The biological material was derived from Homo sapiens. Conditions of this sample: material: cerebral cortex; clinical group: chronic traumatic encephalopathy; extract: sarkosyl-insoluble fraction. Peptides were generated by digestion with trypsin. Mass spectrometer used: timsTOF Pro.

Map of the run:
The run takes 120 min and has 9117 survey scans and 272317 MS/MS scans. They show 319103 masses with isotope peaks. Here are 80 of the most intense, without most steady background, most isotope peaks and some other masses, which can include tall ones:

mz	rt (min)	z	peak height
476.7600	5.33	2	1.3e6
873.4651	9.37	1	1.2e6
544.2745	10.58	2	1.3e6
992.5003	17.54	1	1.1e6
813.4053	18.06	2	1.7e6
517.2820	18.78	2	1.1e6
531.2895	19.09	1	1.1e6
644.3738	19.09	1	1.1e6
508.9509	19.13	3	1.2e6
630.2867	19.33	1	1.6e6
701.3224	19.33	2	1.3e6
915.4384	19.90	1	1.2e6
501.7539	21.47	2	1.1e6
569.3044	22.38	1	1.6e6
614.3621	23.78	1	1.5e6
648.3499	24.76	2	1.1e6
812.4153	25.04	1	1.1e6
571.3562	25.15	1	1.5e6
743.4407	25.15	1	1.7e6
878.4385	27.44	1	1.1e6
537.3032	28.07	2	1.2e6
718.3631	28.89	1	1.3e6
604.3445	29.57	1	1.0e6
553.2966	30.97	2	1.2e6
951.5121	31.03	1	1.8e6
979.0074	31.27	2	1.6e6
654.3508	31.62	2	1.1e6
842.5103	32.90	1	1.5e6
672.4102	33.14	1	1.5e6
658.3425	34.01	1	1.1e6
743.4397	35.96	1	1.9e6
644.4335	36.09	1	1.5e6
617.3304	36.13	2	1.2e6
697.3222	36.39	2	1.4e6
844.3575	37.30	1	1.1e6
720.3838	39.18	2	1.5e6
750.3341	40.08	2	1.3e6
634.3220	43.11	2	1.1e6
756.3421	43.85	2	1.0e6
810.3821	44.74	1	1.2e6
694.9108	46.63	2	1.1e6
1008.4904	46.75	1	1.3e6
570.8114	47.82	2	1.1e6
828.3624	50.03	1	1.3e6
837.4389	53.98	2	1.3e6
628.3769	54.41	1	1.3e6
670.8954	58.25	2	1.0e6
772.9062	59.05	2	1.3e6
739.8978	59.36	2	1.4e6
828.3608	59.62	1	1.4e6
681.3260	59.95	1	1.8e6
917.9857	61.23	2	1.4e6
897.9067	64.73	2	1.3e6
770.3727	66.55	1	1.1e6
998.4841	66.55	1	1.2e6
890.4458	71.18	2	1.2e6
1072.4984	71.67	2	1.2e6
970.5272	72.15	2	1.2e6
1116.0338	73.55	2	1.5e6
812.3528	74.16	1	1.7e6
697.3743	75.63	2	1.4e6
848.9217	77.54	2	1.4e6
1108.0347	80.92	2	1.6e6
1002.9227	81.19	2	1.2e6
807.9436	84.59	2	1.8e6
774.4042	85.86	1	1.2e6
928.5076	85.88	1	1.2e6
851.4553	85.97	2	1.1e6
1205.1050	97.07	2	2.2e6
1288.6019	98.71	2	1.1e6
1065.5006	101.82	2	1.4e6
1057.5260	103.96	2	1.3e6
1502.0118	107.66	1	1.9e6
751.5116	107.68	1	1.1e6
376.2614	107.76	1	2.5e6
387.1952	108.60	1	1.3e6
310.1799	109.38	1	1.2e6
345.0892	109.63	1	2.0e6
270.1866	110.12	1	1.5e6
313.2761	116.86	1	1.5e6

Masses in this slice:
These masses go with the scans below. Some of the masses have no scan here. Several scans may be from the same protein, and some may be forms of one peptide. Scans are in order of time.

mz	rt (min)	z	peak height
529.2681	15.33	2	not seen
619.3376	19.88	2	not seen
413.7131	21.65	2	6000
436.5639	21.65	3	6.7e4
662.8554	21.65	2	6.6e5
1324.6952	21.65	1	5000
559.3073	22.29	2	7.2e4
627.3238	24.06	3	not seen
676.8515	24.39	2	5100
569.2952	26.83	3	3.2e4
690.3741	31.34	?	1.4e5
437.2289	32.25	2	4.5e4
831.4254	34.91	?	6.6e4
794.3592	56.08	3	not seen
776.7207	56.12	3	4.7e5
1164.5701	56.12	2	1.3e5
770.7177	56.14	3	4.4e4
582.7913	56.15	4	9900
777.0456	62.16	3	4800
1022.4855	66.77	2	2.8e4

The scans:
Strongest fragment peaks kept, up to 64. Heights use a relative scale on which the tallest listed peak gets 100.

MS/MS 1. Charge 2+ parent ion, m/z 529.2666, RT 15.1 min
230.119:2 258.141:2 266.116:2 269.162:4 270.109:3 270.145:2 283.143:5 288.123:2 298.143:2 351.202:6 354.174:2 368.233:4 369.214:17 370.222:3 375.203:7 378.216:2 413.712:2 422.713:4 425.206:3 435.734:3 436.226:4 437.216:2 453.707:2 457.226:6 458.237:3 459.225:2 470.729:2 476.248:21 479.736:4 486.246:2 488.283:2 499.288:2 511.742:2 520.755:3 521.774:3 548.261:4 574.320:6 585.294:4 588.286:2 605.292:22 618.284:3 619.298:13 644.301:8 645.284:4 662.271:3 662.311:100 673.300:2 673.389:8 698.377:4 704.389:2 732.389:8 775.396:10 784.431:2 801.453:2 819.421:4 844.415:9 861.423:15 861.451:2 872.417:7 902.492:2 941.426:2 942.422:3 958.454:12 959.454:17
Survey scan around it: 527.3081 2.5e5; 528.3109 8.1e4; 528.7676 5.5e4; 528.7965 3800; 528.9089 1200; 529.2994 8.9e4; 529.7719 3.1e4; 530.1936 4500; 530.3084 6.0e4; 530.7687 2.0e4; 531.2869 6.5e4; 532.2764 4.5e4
Ion assignments:
mz,ion
266.12,b(3)-NH3
283.14,b(3)
375.20,y(3)
378.22,b(4)-H2O
413.71,y(8)-H2O^2
422.71,y(8)^2
436.23,b(5)-NH3
458.24,y(4)-H2O
459.23,y(4)-NH3
470.73,y(9)-H2O^2
476.25,y(4)
479.74,y(9)^2
520.76,p-NH3^2
605.29,y(5)
644.30,y(6)-H2O
645.28,y(6)-NH3
662.31,y(6)
775.40,y(7)
844.42,y(8)
941.43,y(9)-NH3
942.42,y(9)-NH3+i
958.45,y(9)
Candidates, best first:
1. VNS(-18.01)LGETAER	fairly confident, 90%
From: Spectrin alpha chain, non-erythrocytic 1 (SPTAN1, Q13813)

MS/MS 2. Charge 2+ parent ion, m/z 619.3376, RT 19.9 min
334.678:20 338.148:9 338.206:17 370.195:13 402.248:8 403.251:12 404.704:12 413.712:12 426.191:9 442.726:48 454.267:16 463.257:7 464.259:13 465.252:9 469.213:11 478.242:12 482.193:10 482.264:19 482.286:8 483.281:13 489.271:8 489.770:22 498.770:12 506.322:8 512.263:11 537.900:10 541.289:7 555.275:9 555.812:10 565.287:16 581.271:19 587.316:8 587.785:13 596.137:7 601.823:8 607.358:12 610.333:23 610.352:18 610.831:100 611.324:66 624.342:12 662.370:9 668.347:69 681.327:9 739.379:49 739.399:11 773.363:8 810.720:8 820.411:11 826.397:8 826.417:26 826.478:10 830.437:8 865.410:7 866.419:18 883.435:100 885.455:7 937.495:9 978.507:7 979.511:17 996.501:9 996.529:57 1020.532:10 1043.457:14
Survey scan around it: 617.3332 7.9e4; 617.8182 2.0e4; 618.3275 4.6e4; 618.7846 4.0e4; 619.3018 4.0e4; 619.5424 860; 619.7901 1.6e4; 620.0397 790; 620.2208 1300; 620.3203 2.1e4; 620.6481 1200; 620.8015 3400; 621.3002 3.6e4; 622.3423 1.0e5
Ion assignments:
mz,ion
334.68,y(5)^2
338.15,AHE internal
338.21,b(3)-NH3
370.20,y(6)^2
402.25,y(3)
404.70,y(7)-H2O^2
413.71,y(7)^2
482.26,b(5)-NH3
498.77,y(9)^2
610.33,p-H2O^2
610.83,p-NH3^2
668.35,y(5)
739.38,y(6)
826.42,y(7)
866.42,y(8)-NH3
883.44,y(8)
978.51,y(9)-H2O
979.51,y(9)-NH3
996.53,y(9)
Candidates, best first:
1. QLLGSAHEVQR	confident, 99%
From: Spectrin alpha chain, non-erythrocytic 1 (SPTAN1, Q13813)

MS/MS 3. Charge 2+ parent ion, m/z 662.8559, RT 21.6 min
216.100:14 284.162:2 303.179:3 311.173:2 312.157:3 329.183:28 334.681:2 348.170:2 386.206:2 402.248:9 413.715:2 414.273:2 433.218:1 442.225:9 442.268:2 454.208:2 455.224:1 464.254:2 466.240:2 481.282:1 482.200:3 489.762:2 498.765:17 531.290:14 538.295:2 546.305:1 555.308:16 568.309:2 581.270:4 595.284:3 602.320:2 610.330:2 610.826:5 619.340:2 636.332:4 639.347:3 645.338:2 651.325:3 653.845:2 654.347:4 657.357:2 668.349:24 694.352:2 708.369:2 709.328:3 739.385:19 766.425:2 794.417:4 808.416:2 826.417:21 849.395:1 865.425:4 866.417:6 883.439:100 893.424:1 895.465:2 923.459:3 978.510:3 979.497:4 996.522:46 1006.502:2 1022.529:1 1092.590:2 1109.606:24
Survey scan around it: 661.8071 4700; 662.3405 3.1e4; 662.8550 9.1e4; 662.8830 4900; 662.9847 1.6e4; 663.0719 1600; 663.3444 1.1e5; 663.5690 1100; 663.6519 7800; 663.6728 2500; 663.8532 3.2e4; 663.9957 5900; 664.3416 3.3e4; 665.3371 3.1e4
Against scan 2, the neutral mass is about 87.04 Da heavier. Shared peaks include scan 2's y(3), y(5), y(6), y(7), y(7)^2, y(8), y(9) and y(9)^2.
Ion assignments:
mz,ion
216.10,b(2)
303.18,y(2)
311.17,b(3)-H2O
312.16,b(3)-NH3
329.18,b(3)
402.25,y(3)
413.72,y(7)^2
414.27,a(4)
433.22,y(8)-H2O^2
442.23,y(8)^2
442.27,b(4)
481.28,b(5)-H2O
489.76,y(9)-H2O^2
498.77,y(9)^2
531.29,y(4)
546.31,y(10)-H2O^2
555.31,y(10)^2
568.31,b(6)-H2O
610.33,y(11)-H2O^2
610.83,y(11)-NH3^2
619.34,y(11)^2
639.35,b(7)-H2O
651.33,y(5)-NH3
653.85,p-H2O^2
654.35,p-NH3^2
657.36,b(7)
668.35,y(5)
739.39,y(6)
766.43,a(8)
794.42,b(8)
808.42,y(7)-H2O
826.42,y(7)
865.43,y(8)-H2O
866.42,y(8)-NH3
883.44,y(8)
895.47,a(9)
923.46,b(9)
978.51,y(9)-H2O
979.50,y(9)-NH3
996.52,y(9)
1022.53,b(10)
1092.59,y(10)-NH3
1109.61,y(10)
Candidates, best first:
1. SQLLGSAHEVQR	confident, 99%
From: Spectrin alpha chain, non-erythrocytic 1 (SPTAN1, Q13813)

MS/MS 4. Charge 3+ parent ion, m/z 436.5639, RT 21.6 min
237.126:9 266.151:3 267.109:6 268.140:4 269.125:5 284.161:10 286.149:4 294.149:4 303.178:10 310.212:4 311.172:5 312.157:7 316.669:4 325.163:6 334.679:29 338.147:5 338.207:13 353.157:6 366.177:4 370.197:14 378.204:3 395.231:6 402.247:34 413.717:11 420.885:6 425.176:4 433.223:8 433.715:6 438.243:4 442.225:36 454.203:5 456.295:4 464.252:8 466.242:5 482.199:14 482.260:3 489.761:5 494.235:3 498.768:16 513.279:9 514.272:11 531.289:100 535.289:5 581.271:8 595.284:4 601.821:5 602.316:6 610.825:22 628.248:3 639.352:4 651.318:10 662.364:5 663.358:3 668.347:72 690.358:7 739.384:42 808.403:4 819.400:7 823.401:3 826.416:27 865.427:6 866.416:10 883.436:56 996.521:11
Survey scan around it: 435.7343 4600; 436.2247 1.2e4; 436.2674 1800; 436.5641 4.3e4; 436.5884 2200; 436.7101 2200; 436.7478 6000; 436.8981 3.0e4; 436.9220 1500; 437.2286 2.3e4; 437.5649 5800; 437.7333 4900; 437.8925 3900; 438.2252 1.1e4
Against scan 3, this peptide measures about 17.03 Da lighter. Recurring here: scan 3's y(5), y(6), y(7), y(7)^2, y(8), y(8)^2, y(9) and y(9)^2. Moved by the same mass, divided by the ion's charge: scan 3's b(3) to 312.16, y(11)^2 to 610.83.
Ion assignments:
mz,ion
266.15,y(4)^2
267.11,HE internal
284.16,a(3)
286.15,y(2)-NH3
294.15,b(3)-H2O
303.18,y(2)
312.16,b(3)
334.68,y(5)^2
338.15,AHE internal
338.21,Q(-17.03)LL internal
353.16,GSAH internal
366.18,HEV internal
370.20,y(6)^2
395.23,Q(-17.03)LLG internal
402.25,y(3)
413.72,y(7)^2
425.18,SAHE internal
433.22,y(8)-H2O^2
433.72,y(8)-NH3^2
442.23,y(8)^2
464.25,b(5)-H2O
482.26,b(5)
489.76,y(9)-H2O^2
494.24,HEVQ internal
498.77,y(9)^2
513.28,y(4)-H2O
531.29,y(4)
601.82,y(11)-H2O^2
602.32,y(11)-NH3^2
610.83,y(11)^2
651.32,y(5)-NH3
668.35,y(5)
739.38,y(6)
808.40,y(7)-H2O
826.42,y(7)
865.43,y(8)-H2O
866.42,y(8)-NH3
883.44,y(8)
996.52,y(9)
Candidates, best first:
1. SQ(-17.03)LLGSAHEVQR	leaning, 75%
2. anything else	doubtful, 25%
From: Spectrin alpha chain, non-erythrocytic 1 (SPTAN1, Q13813), if the peptide is right

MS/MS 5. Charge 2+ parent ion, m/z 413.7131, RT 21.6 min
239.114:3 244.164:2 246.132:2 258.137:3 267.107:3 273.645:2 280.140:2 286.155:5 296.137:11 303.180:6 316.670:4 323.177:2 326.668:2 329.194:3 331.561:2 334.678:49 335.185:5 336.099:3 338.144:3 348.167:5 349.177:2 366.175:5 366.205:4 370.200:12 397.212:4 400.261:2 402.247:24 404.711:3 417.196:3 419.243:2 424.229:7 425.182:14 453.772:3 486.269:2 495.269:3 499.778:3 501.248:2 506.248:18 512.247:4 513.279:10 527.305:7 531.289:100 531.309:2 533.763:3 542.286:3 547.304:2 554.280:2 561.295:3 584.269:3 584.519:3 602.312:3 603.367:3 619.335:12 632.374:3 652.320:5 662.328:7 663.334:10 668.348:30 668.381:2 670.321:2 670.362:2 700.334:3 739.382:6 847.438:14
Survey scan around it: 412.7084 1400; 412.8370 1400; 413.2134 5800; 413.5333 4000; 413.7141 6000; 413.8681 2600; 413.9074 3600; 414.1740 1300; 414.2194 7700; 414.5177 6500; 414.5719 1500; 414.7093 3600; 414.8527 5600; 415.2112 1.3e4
Relative to scan 2, this peptide measures about 411.25 Da lighter. Shared peaks include scan 2's y(3), y(5), y(5)^2, y(6) and y(6)^2.
Ion assignments:
mz,ion
239.11,HE-CO internal
267.11,HE internal
286.16,y(2)-NH3
296.14,b(3)
303.18,y(2)
334.68,y(5)^2
370.20,y(6)^2
402.25,y(3)
404.71,p-H2O^2
425.18,b(4)
513.28,y(4)-H2O
531.29,y(4)
668.35,y(5)
739.38,y(6)
Candidates, best first:
1. SAHEVQR	confident, 98%
From: Spectrin alpha chain, non-erythrocytic 1 (SPTAN1, Q13813)

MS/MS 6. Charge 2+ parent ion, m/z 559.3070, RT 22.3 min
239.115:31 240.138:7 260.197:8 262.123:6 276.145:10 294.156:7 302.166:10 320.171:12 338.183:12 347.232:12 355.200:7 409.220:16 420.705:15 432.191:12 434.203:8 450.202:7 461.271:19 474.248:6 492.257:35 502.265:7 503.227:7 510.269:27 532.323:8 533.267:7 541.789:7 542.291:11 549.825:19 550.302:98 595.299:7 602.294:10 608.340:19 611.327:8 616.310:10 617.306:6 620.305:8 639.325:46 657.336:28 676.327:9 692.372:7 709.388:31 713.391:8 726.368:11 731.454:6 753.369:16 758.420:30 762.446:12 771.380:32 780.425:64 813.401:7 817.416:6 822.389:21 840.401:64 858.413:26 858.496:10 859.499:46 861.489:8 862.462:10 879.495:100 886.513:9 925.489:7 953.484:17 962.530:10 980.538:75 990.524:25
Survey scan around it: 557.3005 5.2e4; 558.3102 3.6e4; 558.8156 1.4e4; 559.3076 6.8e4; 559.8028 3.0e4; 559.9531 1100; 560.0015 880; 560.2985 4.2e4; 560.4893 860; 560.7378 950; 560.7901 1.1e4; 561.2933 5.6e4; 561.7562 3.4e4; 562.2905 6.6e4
Ion assignments:
mz,ion
239.12,b(2)
260.20,y(2)
320.17,b(3)-H2O
338.18,b(3)
347.23,y(3)
355.20,y(6)^2
409.22,b(4)
420.71,b(8)-H2O^2
434.20,ATFN internal
450.20,TFNS internal
461.27,y(4)
492.26,b(5)-H2O
510.27,b(5)
550.30,p-H2O^2
608.34,y(5)
639.33,b(6)-H2O
657.34,b(6)
709.39,y(6)
753.37,b(7)-H2O
771.38,b(7)
780.43,y(7)
840.40,b(8)-H2O
858.41,b(8)
861.49,y(8)-H2O
862.46,y(8)-NH3
879.50,y(8)
953.48,b(9)-H2O
962.53,y(9)-H2O
980.54,y(9)
Candidates, best first:
1. HTVATFNSIK	confident, 99%
From: Spectrin alpha chain, non-erythrocytic 1 (SPTAN1, Q13813)

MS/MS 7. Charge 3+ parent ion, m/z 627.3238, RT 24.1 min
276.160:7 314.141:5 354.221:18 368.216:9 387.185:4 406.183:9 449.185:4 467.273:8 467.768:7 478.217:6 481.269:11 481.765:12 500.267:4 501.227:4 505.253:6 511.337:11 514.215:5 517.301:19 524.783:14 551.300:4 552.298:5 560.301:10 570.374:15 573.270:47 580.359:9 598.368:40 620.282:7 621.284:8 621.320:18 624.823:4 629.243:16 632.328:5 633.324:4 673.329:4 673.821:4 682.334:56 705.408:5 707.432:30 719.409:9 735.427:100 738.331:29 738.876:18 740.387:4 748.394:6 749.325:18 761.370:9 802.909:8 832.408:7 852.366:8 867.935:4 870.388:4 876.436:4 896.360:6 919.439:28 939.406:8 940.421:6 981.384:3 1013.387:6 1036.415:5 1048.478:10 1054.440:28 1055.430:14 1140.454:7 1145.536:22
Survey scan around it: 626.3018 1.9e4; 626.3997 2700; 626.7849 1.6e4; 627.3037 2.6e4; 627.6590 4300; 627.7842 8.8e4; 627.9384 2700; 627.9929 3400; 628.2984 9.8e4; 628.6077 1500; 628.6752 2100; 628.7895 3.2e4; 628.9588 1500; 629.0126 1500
Ion assignments:
mz,ion
276.16,y(2)
368.22,b(6)^2
387.19,y(3)-NH3
481.27,b(8)^2
500.27,y(4)-NH3
511.34,b(4)
514.22,PESAE internal
517.30,y(4)
524.78,b(9)^2
551.30,b(10)-H2O^2
560.30,b(10)^2
570.37,a(5)
573.27,y(10)^2
580.36,b(5)-H2O
598.37,b(5)
621.32,p-H2O^3
624.82,b(11)^2
629.24,PESAED internal
632.33,y(5)
673.33,b(12)-H2O^2
673.82,b(12)-NH3^2
682.33,b(12)^2
707.43,a(6)
735.43,b(6)
738.88,b(13)^2
761.37,y(6)
802.91,b(14)^2
832.41,y(7)
919.44,y(8)
1048.48,y(9)
1145.54,y(10)
Candidates, best first:
1. RLIQSHPESAEDLQEK	confident, 99%
From: Spectrin alpha chain, non-erythrocytic 1 (SPTAN1, Q13813)

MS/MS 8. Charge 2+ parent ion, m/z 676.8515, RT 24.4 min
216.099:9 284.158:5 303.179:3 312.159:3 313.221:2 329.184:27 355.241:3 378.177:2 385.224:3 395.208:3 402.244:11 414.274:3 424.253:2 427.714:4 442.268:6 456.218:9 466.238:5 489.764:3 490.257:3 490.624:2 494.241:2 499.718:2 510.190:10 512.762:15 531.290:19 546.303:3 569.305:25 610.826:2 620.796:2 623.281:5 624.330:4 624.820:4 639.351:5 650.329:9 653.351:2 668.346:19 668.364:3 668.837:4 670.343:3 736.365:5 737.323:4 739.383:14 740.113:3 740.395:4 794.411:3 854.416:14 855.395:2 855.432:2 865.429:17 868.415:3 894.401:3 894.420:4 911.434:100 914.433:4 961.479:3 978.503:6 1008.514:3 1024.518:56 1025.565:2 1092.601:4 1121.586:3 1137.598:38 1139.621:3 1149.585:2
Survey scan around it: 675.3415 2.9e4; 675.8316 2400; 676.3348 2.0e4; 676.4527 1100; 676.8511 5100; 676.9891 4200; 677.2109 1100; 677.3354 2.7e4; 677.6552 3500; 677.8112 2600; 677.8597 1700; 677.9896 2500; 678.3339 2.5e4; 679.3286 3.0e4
Against scan 3, the neutral mass is about 27.99 Da heavier. Recurring here: scan 3's b(2), b(3), b(4), y(2), y(3), y(4), y(5) and y(6). Shifted by that mass, divided by the ion's charge: that scan's y(7) to 854.42, y(7)^2 to 427.71, y(8) to 911.43, y(8)^2 to 456.22, y(9) to 1024.52.
Ion assignments:
mz,ion
216.10,b(2)
303.18,y(2)
312.16,b(3)-NH3
329.18,b(3)
385.22,y(3)-NH3
402.24,y(3)
414.27,a(4)
424.25,b(4)-H2O
427.71,y(7)^2
442.27,b(4)
456.22,y(8)^2
512.76,y(9)^2
531.29,y(4)
569.31,y(10)^2
624.33,y(11)-H2O^2
624.82,y(11)-NH3^2
650.33,y(5)-H2O
668.35,y(5)
739.38,y(6)
854.42,y(7)
894.40,y(8)-NH3
911.43,y(8)
1024.52,y(9)
1137.60,y(10)
Candidates, best first:
1. SQLLGS(+27.99)AHEVQR	fairly confident, 90%
From: Spectrin alpha chain, non-erythrocytic 1 (SPTAN1, Q13813)

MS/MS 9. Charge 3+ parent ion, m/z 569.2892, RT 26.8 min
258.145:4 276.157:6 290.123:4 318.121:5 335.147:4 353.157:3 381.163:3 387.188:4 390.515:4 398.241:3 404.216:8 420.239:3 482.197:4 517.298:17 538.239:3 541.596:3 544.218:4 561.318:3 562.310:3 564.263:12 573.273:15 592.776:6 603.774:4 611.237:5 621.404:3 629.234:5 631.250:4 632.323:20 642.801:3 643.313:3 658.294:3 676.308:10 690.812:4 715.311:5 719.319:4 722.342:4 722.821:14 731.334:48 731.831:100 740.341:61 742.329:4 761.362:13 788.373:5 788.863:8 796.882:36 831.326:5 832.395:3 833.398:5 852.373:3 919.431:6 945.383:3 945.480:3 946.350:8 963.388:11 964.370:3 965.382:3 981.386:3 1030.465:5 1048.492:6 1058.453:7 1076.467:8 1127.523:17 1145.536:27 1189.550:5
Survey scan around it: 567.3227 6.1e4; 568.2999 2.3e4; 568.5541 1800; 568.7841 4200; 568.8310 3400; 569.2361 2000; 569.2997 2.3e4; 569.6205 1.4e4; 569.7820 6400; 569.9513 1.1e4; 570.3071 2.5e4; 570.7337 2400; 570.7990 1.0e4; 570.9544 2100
Ion assignments: no ion series assigned
Candidates, best first: not identified

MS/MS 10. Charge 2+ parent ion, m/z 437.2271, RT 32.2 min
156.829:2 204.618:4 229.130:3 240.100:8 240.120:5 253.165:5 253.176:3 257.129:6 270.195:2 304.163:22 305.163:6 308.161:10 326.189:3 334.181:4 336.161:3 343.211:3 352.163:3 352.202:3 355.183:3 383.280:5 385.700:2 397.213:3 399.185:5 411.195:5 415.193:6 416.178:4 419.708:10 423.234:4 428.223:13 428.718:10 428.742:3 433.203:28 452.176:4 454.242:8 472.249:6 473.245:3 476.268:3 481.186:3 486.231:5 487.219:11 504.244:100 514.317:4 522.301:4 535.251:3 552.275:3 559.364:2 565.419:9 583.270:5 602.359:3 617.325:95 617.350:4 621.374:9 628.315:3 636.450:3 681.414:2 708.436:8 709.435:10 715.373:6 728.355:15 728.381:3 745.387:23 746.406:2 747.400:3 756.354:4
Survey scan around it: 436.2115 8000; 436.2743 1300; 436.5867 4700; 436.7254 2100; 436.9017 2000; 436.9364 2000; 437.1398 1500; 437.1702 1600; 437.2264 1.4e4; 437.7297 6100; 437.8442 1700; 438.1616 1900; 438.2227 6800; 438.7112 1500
Ion assignments:
mz,ion
229.13,a(2)
240.10,b(2)-NH3
257.13,b(2)
304.16,y(2)
352.20,b(3)-H2O
415.19,y(3)-H2O
416.18,y(3)-NH3
423.23,b(4)-H2O
428.22,p-H2O^2
428.72,p-NH3^2
433.20,y(3)
486.23,y(4)-H2O
487.22,y(4)-NH3
504.24,y(4)
552.28,b(5)-H2O
617.33,y(5)
728.36,y(6)-NH3
745.39,y(6)
Candidates, best first:
1. QQLAEER	confident, 99%
From: Spectrin alpha chain, non-erythrocytic 1 (SPTAN1, Q13813)

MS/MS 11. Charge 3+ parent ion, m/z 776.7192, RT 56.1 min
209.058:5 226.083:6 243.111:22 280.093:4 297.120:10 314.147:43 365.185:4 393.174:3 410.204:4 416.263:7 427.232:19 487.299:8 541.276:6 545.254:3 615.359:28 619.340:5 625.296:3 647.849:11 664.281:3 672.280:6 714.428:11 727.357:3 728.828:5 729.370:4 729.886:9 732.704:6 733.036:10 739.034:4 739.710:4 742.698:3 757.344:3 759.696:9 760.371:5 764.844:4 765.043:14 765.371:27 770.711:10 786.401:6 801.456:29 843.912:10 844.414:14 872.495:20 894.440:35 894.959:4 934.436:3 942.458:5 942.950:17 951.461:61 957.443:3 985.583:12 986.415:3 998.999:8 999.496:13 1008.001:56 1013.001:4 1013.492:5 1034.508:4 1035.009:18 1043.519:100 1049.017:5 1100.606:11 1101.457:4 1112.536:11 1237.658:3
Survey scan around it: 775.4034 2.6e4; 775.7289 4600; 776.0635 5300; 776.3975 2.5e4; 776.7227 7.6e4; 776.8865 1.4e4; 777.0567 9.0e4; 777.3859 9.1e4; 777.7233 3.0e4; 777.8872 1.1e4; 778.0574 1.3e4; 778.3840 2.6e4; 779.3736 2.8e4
Ion assignments:
mz,ion
226.08,b(2)-NH3
243.11,b(2)
297.12,b(3)-NH3
314.15,b(3)
410.20,b(4)-NH3
416.26,y(3)
427.23,b(4)
487.30,y(4)
541.28,b(5)
615.36,y(5)
619.34,y(11)^2
625.30,b(6)-NH3
647.85,y(12)^2
672.28,b(12)^2
714.43,y(6)
728.83,b(13)^2
729.37,y(13)^2
757.34,b(7)
770.71,p-H2O^3
786.40,y(14)^2
801.46,y(7)
843.91,y(15)^2
844.41,y(15)^2+i
872.50,y(8)
894.44,y(16)^2
942.46,y(17)-H2O^2
942.95,y(17)-NH3^2
951.46,y(17)^2
985.58,y(9)
999.00,y(18)-H2O^2
999.50,y(18)-NH3^2
1008.00,y(18)^2
1013.49,b(19)^2
1034.51,y(19)-H2O^2
1035.01,y(19)-NH3^2
1043.52,y(19)^2
1100.61,y(10)
1237.66,y(11)
Candidates, best first:
1. NQALNTDNYGHDLASVQALQR	confident, 99%
From: Spectrin alpha chain, non-erythrocytic 1 (SPTAN1, Q13813)

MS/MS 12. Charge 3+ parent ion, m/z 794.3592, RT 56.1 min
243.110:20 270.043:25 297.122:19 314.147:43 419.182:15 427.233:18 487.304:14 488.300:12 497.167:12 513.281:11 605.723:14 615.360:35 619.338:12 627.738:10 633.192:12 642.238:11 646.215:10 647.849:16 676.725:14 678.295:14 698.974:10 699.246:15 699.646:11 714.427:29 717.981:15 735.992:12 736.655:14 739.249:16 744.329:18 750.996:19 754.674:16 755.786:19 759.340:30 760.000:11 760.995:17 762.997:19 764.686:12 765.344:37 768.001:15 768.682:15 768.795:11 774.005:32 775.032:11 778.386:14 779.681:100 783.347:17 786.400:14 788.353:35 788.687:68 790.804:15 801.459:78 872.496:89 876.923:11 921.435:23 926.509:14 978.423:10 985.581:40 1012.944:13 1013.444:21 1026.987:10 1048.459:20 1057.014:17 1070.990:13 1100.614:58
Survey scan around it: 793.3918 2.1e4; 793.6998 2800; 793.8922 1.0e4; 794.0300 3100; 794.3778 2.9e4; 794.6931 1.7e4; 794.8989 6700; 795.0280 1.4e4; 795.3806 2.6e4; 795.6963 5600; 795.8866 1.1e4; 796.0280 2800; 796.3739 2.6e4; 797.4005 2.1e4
Relative to scan 11, this peptide measures about 52.92 Da heavier. Recurring here: scan 11's y(6), y(7), y(8), y(9), y(10), y(11)^2, y(12)^2 and y(14)^2.
Ion assignments:
mz,ion
243.11,b(2)
297.12,b(3)-NH3
314.15,b(3)
427.23,b(4)
487.30,y(4)
615.36,y(5)
619.34,y(11)^2
647.85,y(12)^2
714.43,y(6)
786.40,y(14)^2
788.35,p-H2O^3
788.69,p-NH3^3
790.80,b(14)^2
801.46,y(7)
872.50,y(8)
985.58,y(9)
1100.61,y(10)
Candidates, best first:
1. NQALNTDNYGHDLASVQALQR plus an iron(III) ion in place of three protons (+52.911 Da), site not determined	fairly confident, 90%
From: Spectrin alpha chain, non-erythrocytic 1 (SPTAN1, Q13813)

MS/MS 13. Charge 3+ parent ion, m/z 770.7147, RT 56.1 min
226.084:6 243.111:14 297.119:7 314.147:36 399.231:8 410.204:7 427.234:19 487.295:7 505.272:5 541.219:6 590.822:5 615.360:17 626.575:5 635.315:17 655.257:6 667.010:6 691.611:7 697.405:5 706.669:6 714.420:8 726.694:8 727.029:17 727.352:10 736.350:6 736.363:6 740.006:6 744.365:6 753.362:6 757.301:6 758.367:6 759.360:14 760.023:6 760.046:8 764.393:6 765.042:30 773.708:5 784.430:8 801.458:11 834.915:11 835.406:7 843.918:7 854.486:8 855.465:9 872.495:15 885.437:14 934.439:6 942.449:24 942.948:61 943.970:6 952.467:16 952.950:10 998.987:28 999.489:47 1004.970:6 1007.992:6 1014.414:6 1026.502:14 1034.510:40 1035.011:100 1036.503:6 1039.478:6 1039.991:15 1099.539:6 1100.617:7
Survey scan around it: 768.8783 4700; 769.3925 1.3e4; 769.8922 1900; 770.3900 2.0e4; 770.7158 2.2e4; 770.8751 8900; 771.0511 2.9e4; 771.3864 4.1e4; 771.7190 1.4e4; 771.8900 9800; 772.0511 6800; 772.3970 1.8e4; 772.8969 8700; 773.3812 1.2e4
Against scan 11, this peptide measures about 18.01 Da lighter. Recurring here: scan 11's b(4), y(4), y(5), y(6), y(7), y(8), y(10) and y(15)^2. Shifted by that mass, divided by the ion's charge: that scan's y(16)^2 to 885.44, y(17)^2 to 942.45, y(18)^2 to 998.99, y(19)^2 to 1034.51.
Ion assignments:
mz,ion
226.08,b(2)-NH3
243.11,b(2)
297.12,b(3)-NH3
314.15,b(3)
399.23,y(3)-NH3
410.20,b(4)-NH3
427.23,b(4)
487.30,y(4)
615.36,y(5)
697.41,y(6)-NH3
714.42,y(6)
765.04,p-NH3^3
784.43,y(7)-NH3
801.46,y(7)
834.92,y(15)-H2O^2
835.41,y(15)-NH3^2
843.92,y(15)^2
854.49,y(8)-H2O
855.47,y(8)-NH3
872.50,y(8)
885.44,y(16)^2
942.45,y(17)^2
998.99,y(18)^2
999.49,y(18)^2+i
1034.51,y(19)^2
1100.62,y(10)
Candidates, best first:
1. NQALNT(-18.01)DNYGHDLASVQALQR	tentative, 60%
2. NQALNTD(-18.01)NYGHDLASVQALQR	doubtful, 25%
3. anything else	doubtful, 15%
The fragments leave the site open.
From: Spectrin alpha chain, non-erythrocytic 1 (SPTAN1, Q13813)

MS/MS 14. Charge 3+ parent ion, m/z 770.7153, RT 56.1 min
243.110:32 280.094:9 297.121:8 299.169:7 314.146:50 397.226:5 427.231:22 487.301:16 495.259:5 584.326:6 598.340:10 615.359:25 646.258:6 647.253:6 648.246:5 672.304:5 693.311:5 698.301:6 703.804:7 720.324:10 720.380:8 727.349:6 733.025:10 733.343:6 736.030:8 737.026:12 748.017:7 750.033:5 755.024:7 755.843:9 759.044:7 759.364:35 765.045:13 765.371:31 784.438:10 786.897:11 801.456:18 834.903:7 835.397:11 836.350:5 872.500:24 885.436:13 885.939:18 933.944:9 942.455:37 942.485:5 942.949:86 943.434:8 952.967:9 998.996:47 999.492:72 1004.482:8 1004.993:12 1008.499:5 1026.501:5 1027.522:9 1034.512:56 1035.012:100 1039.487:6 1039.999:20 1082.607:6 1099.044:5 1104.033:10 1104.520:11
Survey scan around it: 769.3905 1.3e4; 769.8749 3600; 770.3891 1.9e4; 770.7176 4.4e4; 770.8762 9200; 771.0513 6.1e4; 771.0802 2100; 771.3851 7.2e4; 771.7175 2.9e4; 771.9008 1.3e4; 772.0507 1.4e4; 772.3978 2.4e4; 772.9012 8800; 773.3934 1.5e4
Against scan 11, this peptide measures about 18.01 Da lighter. Recurring here: that scan's b(2), b(3), b(4), y(4), y(5), y(7) and y(8). Shifted by that mass, divided by the ion's charge: scan 11's b(19)^2 to 1004.48, y(10) to 1082.61, y(13)^2 to 720.38, y(15)^2 to 834.90, y(16)^2 to 885.44.
Ion assignments:
mz,ion
243.11,b(2)
297.12,b(3)-NH3
314.15,b(3)
427.23,b(4)
487.30,y(4)
598.34,y(5)-NH3
615.36,y(5)
720.38,y(13)^2
765.05,p-NH3^3
784.44,y(7)-NH3
801.46,y(7)
834.90,y(15)^2
835.40,y(15)^2+i
872.50,y(8)
885.44,y(16)^2
885.94,y(16)^2+i
933.94,y(17)-NH3^2
942.46,y(17)^2
999.00,y(18)^2
999.49,y(18)^2+i
1004.48,b(19)^2
1034.51,y(19)^2
1035.01,y(19)^2+i
1082.61,y(10)
Candidates, best first:
1. NQALNTDNYGHD(-18.01)LASVQALQR	leaning, 75%
2. NQALNTD(-18.01)NYGHDLASVQALQR	doubtful, 10%
3. anything else	doubtful, 15%
The fragments leave the site open.
From: Spectrin alpha chain, non-erythrocytic 1 (SPTAN1, Q13813)

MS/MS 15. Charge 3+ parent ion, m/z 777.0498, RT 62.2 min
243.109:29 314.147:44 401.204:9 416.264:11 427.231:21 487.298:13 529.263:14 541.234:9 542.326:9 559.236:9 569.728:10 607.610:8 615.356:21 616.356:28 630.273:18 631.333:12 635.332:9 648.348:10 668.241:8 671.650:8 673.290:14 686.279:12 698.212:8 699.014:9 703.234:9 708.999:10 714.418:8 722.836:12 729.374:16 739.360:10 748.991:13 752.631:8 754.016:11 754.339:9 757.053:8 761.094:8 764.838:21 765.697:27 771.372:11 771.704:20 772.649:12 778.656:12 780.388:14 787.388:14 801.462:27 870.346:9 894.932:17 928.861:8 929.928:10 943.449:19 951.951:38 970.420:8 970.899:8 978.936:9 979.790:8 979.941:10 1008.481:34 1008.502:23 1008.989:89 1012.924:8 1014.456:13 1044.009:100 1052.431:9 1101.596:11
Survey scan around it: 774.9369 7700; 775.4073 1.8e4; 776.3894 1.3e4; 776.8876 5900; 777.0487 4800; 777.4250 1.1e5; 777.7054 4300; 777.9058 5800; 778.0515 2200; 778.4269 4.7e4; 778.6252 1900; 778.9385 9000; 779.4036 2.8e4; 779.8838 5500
Compared with scan 11, the neutral mass is about 0.99 Da heavier. Recurring here: scan 11's b(3), b(4), y(3), y(4), y(5), y(6), y(7) and y(13)^2. Shifted by that mass, divided by the ion's charge: scan 11's y(16)^2 to 894.93, y(17)^2 to 951.95, y(18)^2 to 1008.50, y(19)^2 to 1044.01.
Ion assignments:
mz,ion
243.11,b(2)
314.15,b(3)
416.26,y(3)
427.23,b(4)
487.30,y(4)
615.36,y(5)
714.42,y(6)
729.37,y(13)^2
764.84,b(14)^2
771.37,p-NH3^3
771.70,p-NH3^3+i
801.46,y(7)
894.93,y(16)^2
943.45,y(17)-NH3^2
951.95,y(17)^2
1008.50,y(18)^2
1044.01,y(19)^2
Candidates, best first:
1. NQALNTDN(+0.98)YGHDLASVQALQR	leaning, 70%
2. anything else	doubtful, 30%
From: Spectrin alpha chain, non-erythrocytic 1 (SPTAN1, Q13813), if the peptide is right

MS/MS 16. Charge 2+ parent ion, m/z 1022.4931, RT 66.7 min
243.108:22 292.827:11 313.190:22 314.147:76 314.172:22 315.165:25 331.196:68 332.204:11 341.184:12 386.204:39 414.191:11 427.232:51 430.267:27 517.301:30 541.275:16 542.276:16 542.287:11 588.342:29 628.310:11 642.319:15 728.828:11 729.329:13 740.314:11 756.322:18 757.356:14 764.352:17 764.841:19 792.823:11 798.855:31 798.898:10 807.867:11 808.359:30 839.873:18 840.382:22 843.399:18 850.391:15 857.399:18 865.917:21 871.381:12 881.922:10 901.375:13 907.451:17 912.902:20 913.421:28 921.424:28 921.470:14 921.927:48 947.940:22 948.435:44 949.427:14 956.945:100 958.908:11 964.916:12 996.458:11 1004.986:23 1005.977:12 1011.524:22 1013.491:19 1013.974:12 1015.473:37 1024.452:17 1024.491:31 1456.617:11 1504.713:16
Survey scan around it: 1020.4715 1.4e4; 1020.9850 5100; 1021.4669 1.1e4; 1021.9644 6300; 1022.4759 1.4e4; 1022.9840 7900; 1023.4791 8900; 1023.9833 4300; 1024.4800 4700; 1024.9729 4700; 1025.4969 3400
Relative to scan 11, the neutral mass is about 284.16 Da lighter. Recurring here: that scan's b(2), b(3), b(4), b(5), b(7) and b(13)^2. Shifted by that mass, divided by the ion's charge: that scan's y(5) to 331.20 (y(3) here), y(6) to 430.27 (y(4) here), y(7) to 517.30 (y(5) here), y(8) to 588.34 (y(6) here), y(18)^2 to 865.92 (y(16)^2 here).
Ion assignments:
mz,ion
243.11,b(2)
313.19,y(3)-H2O
314.15,b(3)
314.17,y(3)-NH3
315.17,SVQ internal
331.20,y(3)
386.20,ASVQ internal
427.23,b(4)
430.27,y(4)
517.30,y(5)
541.28,b(5)
588.34,y(6)
642.32,b(6)
728.83,b(13)^2
729.33,b(13)^2+i
740.31,b(7)-NH3
757.36,b(7)
764.35,b(14)^2
798.86,b(15)-H2O^2
807.87,b(15)^2
843.40,a(8)
857.40,b(16)^2
865.92,y(16)^2
871.38,b(8)
912.90,b(17)-NH3^2
921.42,b(17)^2
921.93,b(17)^2+i
947.94,b(18)-H2O^2
948.44,b(18)-NH3^2
956.95,b(18)^2
1013.49,p-H2O^2
1013.97,p-NH3^2
1456.62,b(13)
Candidates, best first:
1. NQALNTDNYGHDLASVQAL	confident, 99%
From: Spectrin alpha chain, non-erythrocytic 1 (SPTAN1, Q13813)

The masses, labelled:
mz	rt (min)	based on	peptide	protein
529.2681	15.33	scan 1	VNS(-18.01)LGETAER	SPTAN1
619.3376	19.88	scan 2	QLLGSAHEVQR	SPTAN1
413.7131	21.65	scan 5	SAHEVQR	SPTAN1
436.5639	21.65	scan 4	SQ(-17.03)LLGSAHEVQR (uncertain)	SPTAN1, if the peptide is right
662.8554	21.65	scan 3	SQLLGSAHEVQR	SPTAN1
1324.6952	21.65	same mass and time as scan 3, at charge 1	SQLLGSAHEVQR	SPTAN1
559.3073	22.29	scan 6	HTVATFNSIK	SPTAN1
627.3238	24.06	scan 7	RLIQSHPESAEDLQEK	SPTAN1
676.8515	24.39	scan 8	SQLLGS(+27.99)AHEVQR	SPTAN1
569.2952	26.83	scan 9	unassigned	-
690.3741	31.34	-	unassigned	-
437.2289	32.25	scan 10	QQLAEER	SPTAN1
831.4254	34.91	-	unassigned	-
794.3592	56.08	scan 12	NQALNTDNYGHDLASVQALQR with an iron(III) ion in place of three protons (+52.911 Da) (unlocalised)	SPTAN1
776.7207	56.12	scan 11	NQALNTDNYGHDLASVQALQR	SPTAN1
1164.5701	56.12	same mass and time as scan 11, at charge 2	NQALNTDNYGHDLASVQALQR	SPTAN1
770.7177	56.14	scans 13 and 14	NQALNTDNYGHD(-18.01)LASVQALQR (site uncertain)	SPTAN1
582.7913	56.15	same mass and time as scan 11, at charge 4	NQALNTDNYGHDLASVQALQR	SPTAN1
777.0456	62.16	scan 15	NQALNTDN(+0.98)YGHDLASVQALQR (uncertain)	SPTAN1, if the peptide is right
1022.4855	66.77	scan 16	NQALNTDNYGHDLASVQAL	SPTAN1

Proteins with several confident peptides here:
- Scans 1, 2, 3, 5, 6, 7, 8, 10, 11, 12, 13, 14 and 16: 9 peptides of Spectrin alpha chain, non-erythrocytic 1 (SPTAN1, Q13813). These scans cover residues 1200-1209, 1219-1237, 1253-1273 and 1289-1313 of its 2472 residues. Scans 4 and 15 may belong here too.